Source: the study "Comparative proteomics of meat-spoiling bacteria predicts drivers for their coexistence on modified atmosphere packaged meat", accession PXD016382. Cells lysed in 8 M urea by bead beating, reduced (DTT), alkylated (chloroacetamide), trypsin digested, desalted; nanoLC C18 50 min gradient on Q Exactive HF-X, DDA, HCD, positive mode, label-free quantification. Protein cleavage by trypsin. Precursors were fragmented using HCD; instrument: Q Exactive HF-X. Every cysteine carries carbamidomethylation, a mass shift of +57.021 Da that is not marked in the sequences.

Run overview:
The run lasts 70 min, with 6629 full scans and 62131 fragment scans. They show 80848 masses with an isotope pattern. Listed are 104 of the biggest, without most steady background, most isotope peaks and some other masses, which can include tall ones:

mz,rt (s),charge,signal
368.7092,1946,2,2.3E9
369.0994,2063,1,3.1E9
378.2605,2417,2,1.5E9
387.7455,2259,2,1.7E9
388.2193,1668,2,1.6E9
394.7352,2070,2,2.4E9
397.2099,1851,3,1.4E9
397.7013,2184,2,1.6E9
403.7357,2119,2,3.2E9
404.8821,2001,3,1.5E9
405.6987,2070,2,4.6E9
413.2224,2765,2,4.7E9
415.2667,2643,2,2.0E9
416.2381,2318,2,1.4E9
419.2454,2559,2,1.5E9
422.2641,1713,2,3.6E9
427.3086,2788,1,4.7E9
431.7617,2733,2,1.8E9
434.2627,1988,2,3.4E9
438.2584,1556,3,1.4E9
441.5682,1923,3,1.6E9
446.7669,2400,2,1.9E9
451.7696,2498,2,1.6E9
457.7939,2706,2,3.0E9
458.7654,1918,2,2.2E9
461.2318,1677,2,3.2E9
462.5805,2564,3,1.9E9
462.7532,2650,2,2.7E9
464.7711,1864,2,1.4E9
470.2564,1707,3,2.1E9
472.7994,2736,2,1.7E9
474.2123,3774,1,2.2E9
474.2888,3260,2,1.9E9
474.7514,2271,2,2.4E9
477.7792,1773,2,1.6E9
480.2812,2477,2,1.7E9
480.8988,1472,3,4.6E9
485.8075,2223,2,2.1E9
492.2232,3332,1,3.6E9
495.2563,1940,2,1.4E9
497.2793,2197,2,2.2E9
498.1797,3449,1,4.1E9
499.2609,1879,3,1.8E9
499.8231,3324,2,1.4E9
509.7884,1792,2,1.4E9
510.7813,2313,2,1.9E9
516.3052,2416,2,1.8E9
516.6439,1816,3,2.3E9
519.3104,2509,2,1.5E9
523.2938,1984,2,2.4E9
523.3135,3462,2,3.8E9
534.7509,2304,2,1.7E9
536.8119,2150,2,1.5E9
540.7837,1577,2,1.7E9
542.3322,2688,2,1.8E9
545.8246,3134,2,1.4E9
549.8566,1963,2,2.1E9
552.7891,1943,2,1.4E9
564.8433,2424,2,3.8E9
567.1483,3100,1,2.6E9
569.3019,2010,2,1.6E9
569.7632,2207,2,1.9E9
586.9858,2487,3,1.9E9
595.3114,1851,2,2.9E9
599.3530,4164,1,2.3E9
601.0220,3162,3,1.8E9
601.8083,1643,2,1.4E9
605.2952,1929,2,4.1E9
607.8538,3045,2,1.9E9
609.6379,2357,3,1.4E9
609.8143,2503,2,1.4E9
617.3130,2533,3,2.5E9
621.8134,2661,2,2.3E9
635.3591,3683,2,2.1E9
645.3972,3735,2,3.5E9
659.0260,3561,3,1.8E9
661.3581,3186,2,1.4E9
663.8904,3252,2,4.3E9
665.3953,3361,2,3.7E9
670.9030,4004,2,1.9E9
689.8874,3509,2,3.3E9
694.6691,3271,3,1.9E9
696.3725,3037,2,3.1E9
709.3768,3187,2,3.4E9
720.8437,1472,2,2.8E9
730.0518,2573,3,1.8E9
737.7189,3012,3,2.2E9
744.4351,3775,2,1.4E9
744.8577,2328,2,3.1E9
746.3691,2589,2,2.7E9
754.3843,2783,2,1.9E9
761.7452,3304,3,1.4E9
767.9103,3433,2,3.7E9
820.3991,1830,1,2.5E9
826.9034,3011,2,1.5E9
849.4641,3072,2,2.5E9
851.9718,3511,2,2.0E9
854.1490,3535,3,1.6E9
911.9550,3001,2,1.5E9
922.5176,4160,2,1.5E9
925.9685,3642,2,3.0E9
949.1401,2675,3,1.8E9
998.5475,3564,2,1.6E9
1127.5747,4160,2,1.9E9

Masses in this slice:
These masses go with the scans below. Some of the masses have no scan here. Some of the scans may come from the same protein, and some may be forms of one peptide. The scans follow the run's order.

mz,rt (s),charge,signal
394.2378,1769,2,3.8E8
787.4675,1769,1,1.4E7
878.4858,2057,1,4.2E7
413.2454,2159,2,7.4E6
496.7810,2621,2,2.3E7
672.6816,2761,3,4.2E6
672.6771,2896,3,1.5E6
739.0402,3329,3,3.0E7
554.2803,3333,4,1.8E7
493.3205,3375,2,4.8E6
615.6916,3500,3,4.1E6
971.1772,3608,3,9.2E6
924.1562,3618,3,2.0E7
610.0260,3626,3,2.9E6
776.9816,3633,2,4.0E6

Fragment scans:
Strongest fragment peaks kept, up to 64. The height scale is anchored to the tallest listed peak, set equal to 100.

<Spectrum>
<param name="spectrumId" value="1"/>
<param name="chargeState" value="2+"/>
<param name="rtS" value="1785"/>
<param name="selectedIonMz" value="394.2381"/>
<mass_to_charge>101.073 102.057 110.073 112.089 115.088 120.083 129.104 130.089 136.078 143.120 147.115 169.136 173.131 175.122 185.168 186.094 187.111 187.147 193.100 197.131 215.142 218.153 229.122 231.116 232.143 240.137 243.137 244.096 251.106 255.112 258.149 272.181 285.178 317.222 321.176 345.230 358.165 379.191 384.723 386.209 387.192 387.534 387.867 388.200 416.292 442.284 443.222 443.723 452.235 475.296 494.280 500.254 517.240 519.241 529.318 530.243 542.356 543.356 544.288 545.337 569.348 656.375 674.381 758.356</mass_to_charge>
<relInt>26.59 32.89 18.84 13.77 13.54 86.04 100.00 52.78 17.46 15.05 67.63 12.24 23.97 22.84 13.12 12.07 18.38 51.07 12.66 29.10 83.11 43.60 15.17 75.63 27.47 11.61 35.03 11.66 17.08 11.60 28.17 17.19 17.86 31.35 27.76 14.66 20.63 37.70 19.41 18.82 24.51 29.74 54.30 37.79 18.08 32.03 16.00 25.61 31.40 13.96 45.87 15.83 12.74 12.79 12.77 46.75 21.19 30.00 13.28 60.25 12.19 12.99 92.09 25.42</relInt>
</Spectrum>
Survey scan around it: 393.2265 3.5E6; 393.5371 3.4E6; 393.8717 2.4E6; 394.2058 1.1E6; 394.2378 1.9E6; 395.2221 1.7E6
Likeliest peptide: IEEVVAK
Est. probability: 99%
Could also be: -
Fragment assignments: 147.115 y1 | 218.153 y2 | 317.222 y3 | 416.292 y4 | 545.337 y5 | 674.381 y6 | 243.137 b2 | 129.104 y1-H2O | 130.089 y1-NH3 | 656.375 y6-H2O | 215.142 a2 | 358.165 internal EEV | 102.057 immonium E

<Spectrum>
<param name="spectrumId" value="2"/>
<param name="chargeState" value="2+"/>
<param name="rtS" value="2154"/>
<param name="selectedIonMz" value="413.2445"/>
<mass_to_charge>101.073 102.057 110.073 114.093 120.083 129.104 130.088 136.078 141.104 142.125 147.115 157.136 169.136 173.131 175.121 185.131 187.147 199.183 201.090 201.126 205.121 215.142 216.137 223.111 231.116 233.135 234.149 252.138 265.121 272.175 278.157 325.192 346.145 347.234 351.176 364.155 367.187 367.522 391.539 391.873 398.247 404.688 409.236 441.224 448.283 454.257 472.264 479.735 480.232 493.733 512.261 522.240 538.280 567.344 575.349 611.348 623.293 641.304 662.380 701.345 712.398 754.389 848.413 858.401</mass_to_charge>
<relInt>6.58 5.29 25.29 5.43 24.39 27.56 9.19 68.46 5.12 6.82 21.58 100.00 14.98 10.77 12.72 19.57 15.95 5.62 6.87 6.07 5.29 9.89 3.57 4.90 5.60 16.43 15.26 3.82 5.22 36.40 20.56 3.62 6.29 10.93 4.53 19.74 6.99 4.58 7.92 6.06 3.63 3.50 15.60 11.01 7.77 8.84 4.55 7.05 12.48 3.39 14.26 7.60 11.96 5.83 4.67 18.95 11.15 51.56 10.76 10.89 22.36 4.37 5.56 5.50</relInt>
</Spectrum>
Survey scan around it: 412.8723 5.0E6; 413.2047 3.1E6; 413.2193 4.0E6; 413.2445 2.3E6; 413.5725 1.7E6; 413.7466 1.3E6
Likeliest peptide: ITYTLSK
Est. probability: 99%
Could also be: -
Fragment assignments: 147.115 y1 | 234.149 y2 | 347.234 y3 | 448.283 y4 | 611.348 y5 | 712.398 y6 | 215.142 b2 | 129.104 y1-H2O | 130.088 y1-NH3 | 216.137 y2-H2O | 187.147 a2 | 136.078 immonium Y
Likely interfering peptide: M[+15.9949]IQFYEHPR/3 at m/z 412.87, with 175.121 y1 | 272.175 y2 | 409.236 y3 | 538.280 y4 | 701.345 y5 | 848.413 y6

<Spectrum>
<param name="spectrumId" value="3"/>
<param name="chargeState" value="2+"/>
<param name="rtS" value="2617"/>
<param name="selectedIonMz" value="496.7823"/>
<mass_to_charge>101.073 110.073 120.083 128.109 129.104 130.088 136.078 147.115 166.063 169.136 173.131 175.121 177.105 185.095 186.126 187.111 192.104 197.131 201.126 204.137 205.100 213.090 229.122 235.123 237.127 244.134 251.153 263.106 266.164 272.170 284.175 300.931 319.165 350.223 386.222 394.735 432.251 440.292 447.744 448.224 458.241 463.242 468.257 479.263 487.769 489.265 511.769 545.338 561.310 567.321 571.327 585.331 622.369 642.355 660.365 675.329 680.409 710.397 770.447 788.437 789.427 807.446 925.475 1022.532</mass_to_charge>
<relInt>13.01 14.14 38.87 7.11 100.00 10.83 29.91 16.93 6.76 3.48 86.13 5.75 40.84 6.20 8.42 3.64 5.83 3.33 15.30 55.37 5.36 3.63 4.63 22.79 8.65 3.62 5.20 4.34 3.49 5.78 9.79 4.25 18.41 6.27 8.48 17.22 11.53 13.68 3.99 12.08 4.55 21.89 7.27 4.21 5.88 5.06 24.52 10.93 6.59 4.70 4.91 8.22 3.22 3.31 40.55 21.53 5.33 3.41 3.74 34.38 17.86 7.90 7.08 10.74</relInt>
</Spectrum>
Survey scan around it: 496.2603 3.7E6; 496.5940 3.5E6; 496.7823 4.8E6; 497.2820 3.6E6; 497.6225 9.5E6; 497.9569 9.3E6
Likeliest peptide: GFKDILDGK
Est. probability: 99%
Could also be: -
Fragment assignments: 147.115 y1 | 204.137 y2 | 319.165 y3 | 432.251 y4 | 545.338 y5 | 660.365 y6 | 394.735 y7++ | 205.100 b2 | 448.224 b4 | 561.310 b5 | 789.427 b7 | 129.104 y1-H2O | 130.088 y1-NH3 | 186.126 y2-H2O | 187.111 y2-NH3 | 642.355 y6-H2O | 770.447 y7-H2O | 386.222 y7-NH3++ | 177.105 a2 | 229.122 internal DI | 244.134 internal KD | 120.083 immonium F
Likely interfering peptide: TVYTPHLGEWQR/3 at m/z 496.26, with 175.121 y1 | 201.126 b2 | 489.265 y3 | 675.329 y5 | 925.475 y7 | 1022.532 y8

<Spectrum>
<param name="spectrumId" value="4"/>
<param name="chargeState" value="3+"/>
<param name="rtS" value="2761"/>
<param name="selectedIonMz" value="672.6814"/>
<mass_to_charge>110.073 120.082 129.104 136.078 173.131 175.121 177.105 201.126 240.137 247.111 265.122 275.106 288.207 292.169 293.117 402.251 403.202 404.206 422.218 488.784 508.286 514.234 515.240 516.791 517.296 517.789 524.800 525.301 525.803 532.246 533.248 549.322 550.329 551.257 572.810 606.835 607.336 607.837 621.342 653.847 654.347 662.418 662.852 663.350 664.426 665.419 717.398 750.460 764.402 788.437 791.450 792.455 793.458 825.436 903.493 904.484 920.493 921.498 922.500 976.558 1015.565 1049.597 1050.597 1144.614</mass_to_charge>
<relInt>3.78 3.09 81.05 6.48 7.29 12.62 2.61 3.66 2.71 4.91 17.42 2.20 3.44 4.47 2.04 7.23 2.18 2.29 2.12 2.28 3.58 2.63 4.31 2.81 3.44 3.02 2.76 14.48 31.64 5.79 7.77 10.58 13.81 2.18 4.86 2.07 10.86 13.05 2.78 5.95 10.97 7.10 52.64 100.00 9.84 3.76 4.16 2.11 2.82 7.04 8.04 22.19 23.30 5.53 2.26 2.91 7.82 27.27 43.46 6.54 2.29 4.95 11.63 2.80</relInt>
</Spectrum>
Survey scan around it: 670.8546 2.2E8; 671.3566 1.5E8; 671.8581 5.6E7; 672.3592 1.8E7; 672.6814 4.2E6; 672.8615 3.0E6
Likeliest peptide: unknown

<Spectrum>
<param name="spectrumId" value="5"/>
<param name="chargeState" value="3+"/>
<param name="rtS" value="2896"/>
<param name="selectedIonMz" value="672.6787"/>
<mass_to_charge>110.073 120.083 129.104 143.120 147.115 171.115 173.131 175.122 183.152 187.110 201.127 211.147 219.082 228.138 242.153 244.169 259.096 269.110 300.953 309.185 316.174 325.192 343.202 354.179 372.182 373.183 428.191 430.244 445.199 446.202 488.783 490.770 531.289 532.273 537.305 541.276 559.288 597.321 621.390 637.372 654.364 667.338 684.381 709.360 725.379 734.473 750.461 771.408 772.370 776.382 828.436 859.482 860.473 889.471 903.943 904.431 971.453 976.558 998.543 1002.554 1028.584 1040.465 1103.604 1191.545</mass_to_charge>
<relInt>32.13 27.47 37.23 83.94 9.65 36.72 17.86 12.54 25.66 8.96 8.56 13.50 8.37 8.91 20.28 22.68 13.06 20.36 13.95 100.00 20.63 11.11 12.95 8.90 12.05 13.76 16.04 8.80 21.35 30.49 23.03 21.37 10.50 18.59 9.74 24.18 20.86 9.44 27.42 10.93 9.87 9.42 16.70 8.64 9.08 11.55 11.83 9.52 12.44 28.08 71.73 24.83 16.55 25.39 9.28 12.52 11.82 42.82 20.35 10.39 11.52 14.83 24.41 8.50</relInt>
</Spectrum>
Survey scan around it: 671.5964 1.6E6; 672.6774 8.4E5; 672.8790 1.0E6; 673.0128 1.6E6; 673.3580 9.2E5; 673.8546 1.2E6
Likeliest peptide: KLENN[+0.9840]GDMHPELFTLTR
Est. probability: 50%
Could also be: KLEN[+0.9840]NGDMHPELFTLTR - 10%
Fragment assignments (first sequence): 175.122 y1 | 637.372 y5 | 750.461 y6 | 976.558 y8 | 488.783 y8++ | 1040.465 b9 | 110.073 immonium H | 120.083 immonium F

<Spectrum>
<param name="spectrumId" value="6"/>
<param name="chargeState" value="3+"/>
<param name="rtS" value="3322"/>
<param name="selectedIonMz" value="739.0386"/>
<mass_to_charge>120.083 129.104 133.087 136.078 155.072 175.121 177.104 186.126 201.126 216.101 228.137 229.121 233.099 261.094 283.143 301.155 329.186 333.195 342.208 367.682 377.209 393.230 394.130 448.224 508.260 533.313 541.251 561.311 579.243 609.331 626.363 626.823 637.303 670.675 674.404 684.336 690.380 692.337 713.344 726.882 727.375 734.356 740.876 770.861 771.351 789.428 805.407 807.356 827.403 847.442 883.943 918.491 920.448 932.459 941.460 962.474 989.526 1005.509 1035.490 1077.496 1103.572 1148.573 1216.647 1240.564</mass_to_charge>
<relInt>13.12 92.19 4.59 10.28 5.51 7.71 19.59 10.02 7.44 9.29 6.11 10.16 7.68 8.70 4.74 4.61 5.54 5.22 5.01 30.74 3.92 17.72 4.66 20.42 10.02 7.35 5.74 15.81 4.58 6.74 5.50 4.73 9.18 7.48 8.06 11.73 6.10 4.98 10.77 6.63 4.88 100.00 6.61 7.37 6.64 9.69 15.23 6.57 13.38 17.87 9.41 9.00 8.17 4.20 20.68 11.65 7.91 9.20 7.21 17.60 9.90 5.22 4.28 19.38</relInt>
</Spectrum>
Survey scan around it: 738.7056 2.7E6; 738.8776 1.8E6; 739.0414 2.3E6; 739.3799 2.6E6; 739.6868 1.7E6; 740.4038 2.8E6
Likeliest peptide: GFKDILDGKYDDLPEDAFR picked at isotope +1
Est. probability: 99%
Could also be: -
Fragment assignments: 175.121 y1 | 393.230 y3 | 508.260 y4 | 637.303 y5 | 734.356 y6 | 367.682 y6++ | 847.442 y7 | 962.474 y8 | 1077.496 y9 | 1240.564 y10 | 713.344 y12++ | 770.861 y13++ | 827.403 y14++ | 883.943 y15++ | 941.460 y16++ | 1005.509 y17++ | 670.675 y17+++ | 333.195 b3 | 448.224 b4 | 561.311 b5 | 789.428 b7 | 626.823 b11++ | 684.336 b12++ | 740.876 b13++ | 932.459 y16-H2O++ | 216.101 b4-NH3++ | 329.186 b6-NH3++ | 177.104 a2 | 533.313 a5 | 186.126 internal GK | 201.126 internal DI-CO | 229.121 internal DI | 301.155 internal DGK | 342.208 internal DIL | 394.130 internal YDD | 120.083 immonium F | 136.078 immonium Y

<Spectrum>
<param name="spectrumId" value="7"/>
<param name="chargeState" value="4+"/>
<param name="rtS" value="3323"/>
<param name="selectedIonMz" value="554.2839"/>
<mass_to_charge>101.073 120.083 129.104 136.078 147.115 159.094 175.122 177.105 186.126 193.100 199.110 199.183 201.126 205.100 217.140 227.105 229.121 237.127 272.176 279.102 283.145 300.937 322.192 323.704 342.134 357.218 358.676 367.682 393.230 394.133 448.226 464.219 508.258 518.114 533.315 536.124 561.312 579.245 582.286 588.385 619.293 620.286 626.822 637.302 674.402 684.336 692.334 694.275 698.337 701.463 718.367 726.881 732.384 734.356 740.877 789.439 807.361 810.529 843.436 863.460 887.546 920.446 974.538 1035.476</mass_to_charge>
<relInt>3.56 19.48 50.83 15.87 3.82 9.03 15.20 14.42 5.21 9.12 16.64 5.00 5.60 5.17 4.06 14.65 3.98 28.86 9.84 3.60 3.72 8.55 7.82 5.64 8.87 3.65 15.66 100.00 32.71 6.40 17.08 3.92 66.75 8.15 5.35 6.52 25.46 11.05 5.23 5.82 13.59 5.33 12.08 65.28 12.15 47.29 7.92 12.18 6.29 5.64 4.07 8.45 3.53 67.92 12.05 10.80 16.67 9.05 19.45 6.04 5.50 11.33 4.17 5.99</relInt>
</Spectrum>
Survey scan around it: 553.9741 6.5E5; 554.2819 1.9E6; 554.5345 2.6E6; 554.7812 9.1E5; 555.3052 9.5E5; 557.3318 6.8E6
Relative to scan 3, this peptide measures about 1221.56 Da heavier. Recurring here: that scan's b2, b4 and b5.
Likeliest peptide: GFKDILDGKYDDLPEDAFR
Est. probability: 99%
Could also be: -
Fragment assignments: 175.122 y1 | 322.192 y2 | 393.230 y3 | 508.258 y4 | 637.302 y5 | 734.356 y6 | 367.682 y6++ | 205.100 b2 | 448.226 b4 | 561.312 b5 | 674.402 b6 | 974.538 b9 | 626.822 b11++ | 684.336 b12++ | 740.877 b13++ | 619.293 y5-H2O | 358.676 y6-H2O++ | 177.105 a2 | 533.315 a5 | 186.126 internal GK | 199.110 internal PE-CO | 201.126 internal DI-CO | 227.105 internal PE | 229.121 internal DI | 279.102 internal YD | 342.134 internal PED | 357.218 internal KDI | 394.133 internal YDD | 464.219 internal DGKY | 120.083 immonium F | 136.078 immonium Y

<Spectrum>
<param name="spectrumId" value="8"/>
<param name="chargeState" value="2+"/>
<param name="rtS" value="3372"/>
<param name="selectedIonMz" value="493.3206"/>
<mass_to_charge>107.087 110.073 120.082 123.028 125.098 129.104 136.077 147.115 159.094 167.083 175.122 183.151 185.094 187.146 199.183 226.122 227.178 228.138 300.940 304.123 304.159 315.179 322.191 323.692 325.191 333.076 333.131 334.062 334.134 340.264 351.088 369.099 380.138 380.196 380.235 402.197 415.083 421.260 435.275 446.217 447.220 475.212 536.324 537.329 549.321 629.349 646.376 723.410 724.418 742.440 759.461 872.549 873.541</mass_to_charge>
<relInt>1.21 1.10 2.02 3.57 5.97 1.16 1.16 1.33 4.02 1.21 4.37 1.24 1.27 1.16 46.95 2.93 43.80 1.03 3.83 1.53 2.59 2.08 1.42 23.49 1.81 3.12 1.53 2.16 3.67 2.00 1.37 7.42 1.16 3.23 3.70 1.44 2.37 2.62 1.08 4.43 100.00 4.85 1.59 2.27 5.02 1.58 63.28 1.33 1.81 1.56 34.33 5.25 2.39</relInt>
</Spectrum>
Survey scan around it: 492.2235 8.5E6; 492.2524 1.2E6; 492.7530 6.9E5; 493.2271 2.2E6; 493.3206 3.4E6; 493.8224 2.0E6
Likeliest peptide: IILPQVFR
Est. probability: 99%
Could also be: -
Fragment assignments: 175.122 y1 | 322.191 y2 | 421.260 y3 | 549.321 y4 | 646.376 y5 | 323.692 y5++ | 759.461 y6 | 380.235 y6++ | 872.549 y7 | 227.178 b2 | 340.264 b3 | 629.349 y5-NH3 | 315.179 y5-NH3++ | 742.440 y6-NH3 | 199.183 a2 | 226.122 internal PQ | 228.138 internal QV | 325.191 internal PQV | 120.082 immonium F

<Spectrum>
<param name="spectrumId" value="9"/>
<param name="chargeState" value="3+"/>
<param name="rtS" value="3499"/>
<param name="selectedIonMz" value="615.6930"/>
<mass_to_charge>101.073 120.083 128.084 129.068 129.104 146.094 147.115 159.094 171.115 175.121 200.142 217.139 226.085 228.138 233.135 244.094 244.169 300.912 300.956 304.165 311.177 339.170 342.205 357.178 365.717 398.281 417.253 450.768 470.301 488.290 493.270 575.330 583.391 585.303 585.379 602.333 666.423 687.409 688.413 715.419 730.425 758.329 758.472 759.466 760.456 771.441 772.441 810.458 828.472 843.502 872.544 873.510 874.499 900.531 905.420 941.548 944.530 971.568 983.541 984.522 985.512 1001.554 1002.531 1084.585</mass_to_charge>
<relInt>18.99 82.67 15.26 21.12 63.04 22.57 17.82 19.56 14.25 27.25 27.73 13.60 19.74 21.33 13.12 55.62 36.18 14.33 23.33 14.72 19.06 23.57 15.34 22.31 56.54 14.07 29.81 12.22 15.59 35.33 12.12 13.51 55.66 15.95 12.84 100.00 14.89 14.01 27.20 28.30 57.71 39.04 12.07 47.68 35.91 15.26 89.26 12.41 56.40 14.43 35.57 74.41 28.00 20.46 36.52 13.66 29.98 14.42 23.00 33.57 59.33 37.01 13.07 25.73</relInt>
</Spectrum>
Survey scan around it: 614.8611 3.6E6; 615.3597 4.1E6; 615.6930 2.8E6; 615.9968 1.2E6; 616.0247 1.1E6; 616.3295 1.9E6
Likeliest peptide: KIDLIM[+15.9949]IGATGLNALER picked at isotope +1
Est. probability: 99%
Could also be: -
Fragment assignments: 175.121 y1 | 304.165 y2 | 417.253 y3 | 488.290 y4 | 602.333 y5 | 715.419 y6 | 772.441 y7 | 944.530 y9 | 1001.554 y10 | 470.301 b4 | 583.391 b5 | 730.425 b6 | 365.717 b6++ | 843.502 b7 | 900.531 b8 | 450.768 b8++ | 971.568 b9 | 585.303 y5-NH3 | 983.541 y10-H2O | 984.522 y10-NH3 | 666.423 b6-CH4SO | 872.544 a8 | 342.205 internal IDL

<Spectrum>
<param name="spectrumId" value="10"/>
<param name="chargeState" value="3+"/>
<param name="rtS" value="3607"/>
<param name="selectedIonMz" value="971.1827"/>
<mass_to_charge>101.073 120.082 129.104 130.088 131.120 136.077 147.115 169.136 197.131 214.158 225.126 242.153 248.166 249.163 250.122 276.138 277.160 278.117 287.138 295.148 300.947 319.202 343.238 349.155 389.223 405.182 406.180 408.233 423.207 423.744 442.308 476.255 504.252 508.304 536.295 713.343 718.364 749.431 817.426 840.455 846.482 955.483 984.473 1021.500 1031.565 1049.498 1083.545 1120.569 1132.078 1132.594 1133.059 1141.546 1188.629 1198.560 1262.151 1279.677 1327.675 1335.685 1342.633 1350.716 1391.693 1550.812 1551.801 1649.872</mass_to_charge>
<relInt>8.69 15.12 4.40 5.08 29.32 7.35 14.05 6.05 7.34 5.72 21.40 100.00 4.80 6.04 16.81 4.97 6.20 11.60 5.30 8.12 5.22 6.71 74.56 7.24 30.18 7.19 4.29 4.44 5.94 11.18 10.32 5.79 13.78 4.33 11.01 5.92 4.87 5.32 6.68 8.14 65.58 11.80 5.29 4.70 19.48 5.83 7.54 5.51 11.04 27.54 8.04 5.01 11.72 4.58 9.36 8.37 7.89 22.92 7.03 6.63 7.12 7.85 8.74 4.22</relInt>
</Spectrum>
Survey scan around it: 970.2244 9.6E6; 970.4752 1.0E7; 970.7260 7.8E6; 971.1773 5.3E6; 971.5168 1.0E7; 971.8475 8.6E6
Likeliest peptide: IQFFLSQNFHVAEAFTGQPGSYVPVK
Est. probability: 99%
Could also be: -
Fragment assignments: 147.115 y1 | 343.238 y3 | 442.308 y4 | 749.431 y7 | 846.482 y8 | 423.744 y8++ | 1031.565 y10 | 1279.677 y12 | 1350.716 y13 | 1550.812 y15 | 1649.872 y16 | 1132.078 y21++ | 1262.151 y23++ | 1335.685 y24++ | 242.153 b2 | 389.223 b3 | 536.295 b4 | 129.104 y1-H2O | 130.088 y1-NH3 | 225.126 b2-NH3 | 214.158 a2 | 169.136 internal VP-CO | 197.131 internal VP | 276.138 internal QF | 287.138 internal TGQ | 295.148 internal FF | 405.182 internal PGSY | 408.233 internal FFL | 423.207 internal QFF | 476.255 internal FLSQ | 504.252 internal PGSYV | 101.073 immonium Q | 120.082 immonium F | 136.077 immonium Y

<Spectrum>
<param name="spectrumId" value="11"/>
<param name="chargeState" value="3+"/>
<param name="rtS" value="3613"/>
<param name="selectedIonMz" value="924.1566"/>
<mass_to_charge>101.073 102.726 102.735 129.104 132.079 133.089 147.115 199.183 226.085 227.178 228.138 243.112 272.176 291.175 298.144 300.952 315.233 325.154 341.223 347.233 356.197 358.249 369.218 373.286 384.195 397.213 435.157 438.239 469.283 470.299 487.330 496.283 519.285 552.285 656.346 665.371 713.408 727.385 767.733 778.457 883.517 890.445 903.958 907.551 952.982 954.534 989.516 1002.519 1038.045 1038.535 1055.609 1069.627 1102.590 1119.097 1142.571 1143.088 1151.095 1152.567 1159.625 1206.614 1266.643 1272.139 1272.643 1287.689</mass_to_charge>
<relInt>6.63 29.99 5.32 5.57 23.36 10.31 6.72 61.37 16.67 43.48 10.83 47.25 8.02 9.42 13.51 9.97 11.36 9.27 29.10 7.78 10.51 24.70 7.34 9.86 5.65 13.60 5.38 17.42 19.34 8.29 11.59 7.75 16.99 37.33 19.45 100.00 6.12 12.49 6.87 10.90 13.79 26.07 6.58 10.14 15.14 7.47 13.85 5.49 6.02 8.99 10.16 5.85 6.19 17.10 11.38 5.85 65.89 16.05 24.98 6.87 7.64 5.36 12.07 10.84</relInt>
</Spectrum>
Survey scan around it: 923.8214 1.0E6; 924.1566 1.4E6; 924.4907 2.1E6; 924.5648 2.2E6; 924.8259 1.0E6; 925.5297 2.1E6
Likeliest peptide: unassigned

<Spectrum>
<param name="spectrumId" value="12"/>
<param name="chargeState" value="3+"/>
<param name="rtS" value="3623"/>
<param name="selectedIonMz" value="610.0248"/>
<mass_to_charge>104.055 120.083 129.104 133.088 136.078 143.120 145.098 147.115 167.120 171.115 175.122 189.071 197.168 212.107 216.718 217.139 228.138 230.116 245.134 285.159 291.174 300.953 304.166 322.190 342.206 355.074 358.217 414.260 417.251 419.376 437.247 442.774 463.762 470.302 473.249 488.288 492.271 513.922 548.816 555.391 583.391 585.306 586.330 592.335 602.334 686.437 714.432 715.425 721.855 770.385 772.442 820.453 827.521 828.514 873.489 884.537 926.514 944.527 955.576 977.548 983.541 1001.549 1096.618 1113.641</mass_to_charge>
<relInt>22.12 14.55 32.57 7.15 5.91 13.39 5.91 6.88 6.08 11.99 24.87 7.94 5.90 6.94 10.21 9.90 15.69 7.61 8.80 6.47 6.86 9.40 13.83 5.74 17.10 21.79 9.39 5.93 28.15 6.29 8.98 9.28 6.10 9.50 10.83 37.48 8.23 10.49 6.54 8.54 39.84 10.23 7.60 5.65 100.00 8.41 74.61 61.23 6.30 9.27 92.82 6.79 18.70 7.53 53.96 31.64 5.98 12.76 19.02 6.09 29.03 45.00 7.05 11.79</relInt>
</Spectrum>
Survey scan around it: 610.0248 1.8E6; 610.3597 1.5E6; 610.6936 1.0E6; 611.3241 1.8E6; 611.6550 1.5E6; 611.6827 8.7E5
Likeliest peptide: KIDLIMIGATGLNALER
Est. probability: 99%
Could also be: -
Fragment assignments: 175.122 y1 | 304.166 y2 | 417.251 y3 | 488.288 y4 | 602.334 y5 | 715.425 y6 | 358.217 y6++ | 772.442 y7 | 873.489 y8 | 437.247 y8++ | 944.527 y9 | 1001.549 y10 | 470.302 b4 | 583.391 b5 | 714.432 b6 | 827.521 b7 | 414.260 b7++ | 884.537 b8 | 442.774 b8++ | 955.576 b9 | 1113.641 b11 | 585.306 y5-NH3 | 926.514 y9-H2O | 463.762 y9-H2O++ | 983.541 y10-H2O | 492.271 y10-H2O++ | 1096.618 b11-NH3 | 548.816 b11-NH3++ | 555.391 a5 | 686.437 a6 | 143.120 internal IG-CO | 171.115 internal IG | 212.107 internal GAT-H2O | 217.139 internal IM-CO | 228.138 internal LN | 230.116 internal GAT | 245.134 internal IM | 285.159 internal GLN | 342.206 internal IDL | 473.249 internal DLIM | 104.055 immonium M

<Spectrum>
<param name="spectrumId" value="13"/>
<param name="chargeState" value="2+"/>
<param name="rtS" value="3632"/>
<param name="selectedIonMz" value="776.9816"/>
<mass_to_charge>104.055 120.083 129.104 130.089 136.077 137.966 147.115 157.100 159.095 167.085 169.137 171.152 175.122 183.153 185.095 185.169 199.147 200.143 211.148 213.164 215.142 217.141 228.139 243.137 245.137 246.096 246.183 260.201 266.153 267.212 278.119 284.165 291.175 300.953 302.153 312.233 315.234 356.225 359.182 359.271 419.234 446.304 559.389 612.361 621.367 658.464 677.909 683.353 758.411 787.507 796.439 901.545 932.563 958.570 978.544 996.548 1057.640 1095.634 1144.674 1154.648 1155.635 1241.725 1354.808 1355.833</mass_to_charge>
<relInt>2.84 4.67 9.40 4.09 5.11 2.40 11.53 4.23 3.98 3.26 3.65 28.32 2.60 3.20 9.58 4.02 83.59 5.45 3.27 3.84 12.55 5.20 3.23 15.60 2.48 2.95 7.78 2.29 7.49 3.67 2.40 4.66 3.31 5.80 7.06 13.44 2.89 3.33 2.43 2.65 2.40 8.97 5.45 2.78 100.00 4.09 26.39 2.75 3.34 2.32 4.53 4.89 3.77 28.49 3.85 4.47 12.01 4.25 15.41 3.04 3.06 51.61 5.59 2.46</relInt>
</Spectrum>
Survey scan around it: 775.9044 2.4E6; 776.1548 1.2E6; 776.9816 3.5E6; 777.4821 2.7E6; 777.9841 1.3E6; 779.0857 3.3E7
Likeliest peptide: VVLPSVGNEVISLVK
Est. probability: 99%
Could also be: -
Fragment assignments: 147.115 y1 | 246.183 y2 | 359.271 y3 | 446.304 y4 | 559.389 y5 | 658.464 y6 | 787.507 y7 | 901.545 y8 | 958.570 y9 | 1057.640 y10 | 1144.674 y11 | 1241.725 y12 | 621.367 y12++ | 1354.808 y13 | 677.909 y13++ | 199.147 b2 | 312.233 b3 | 129.104 y1-H2O | 130.089 y1-NH3 | 612.361 y12-H2O++ | 171.152 a2 | 157.100 internal VG | 167.085 internal PS-H2O | 183.153 internal LP-CO | 185.095 internal PS | 185.169 internal VL-CO | 211.148 internal LP | 213.164 internal VL | 266.153 internal PSV-H2O | 284.165 internal PSV

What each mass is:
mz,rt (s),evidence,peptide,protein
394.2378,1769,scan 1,IEEVVAK,atpD
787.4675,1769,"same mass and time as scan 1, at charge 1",IEEVVAK,atpD
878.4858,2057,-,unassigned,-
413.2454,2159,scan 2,ITYTLSK,YcxB-like protein domain-containing protein (A0AAW9JZN6)
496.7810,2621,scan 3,GFKDILDGK,atpD
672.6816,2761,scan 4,unassigned,-
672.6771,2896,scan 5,KLENN[+0.9840]GDMHPELFTLTR (only a guess),"YcxB-like protein domain-containing protein (A0AAW9JZN6), if the peptide is right"
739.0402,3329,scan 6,GFKDILDGKYDDLPEDAFR picked at isotope +1,atpD
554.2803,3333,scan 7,GFKDILDGKYDDLPEDAFR,atpD
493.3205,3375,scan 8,IILPQVFR,Amino acid ABC transporter permease (A0AAW9K6I0)
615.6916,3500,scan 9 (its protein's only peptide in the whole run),KIDLIM[+15.9949]IGATGLNALER picked at isotope +1,Universal stress protein (A0AAW9JPM9) (rests on one peptide)
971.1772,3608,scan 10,IQFFLSQNFHVAEAFTGQPGSYVPVK,atpD
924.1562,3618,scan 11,unassigned,-
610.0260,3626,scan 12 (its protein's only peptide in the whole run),KIDLIMIGATGLNALER,Universal stress protein (A0AAW9JPM9) (rests on one peptide)
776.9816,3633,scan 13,VVLPSVGNEVISLVK,Amino acid ABC transporter permease (A0AAW9K6I0)

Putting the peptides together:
- Scans 1, 3, 6, 7 and 10: 4 peptides of ATP synthase subunit beta (atpD, A0AAW9JY46). These scans cover residues 410-435, 440-458 and 463-469 of its 475 residues.
- Scans 8 and 13: 2 peptides of Amino acid ABC transporter permease (RAK27_16350, A0AAW9K6I0). These scans cover residues 130-152 of its 209 residues.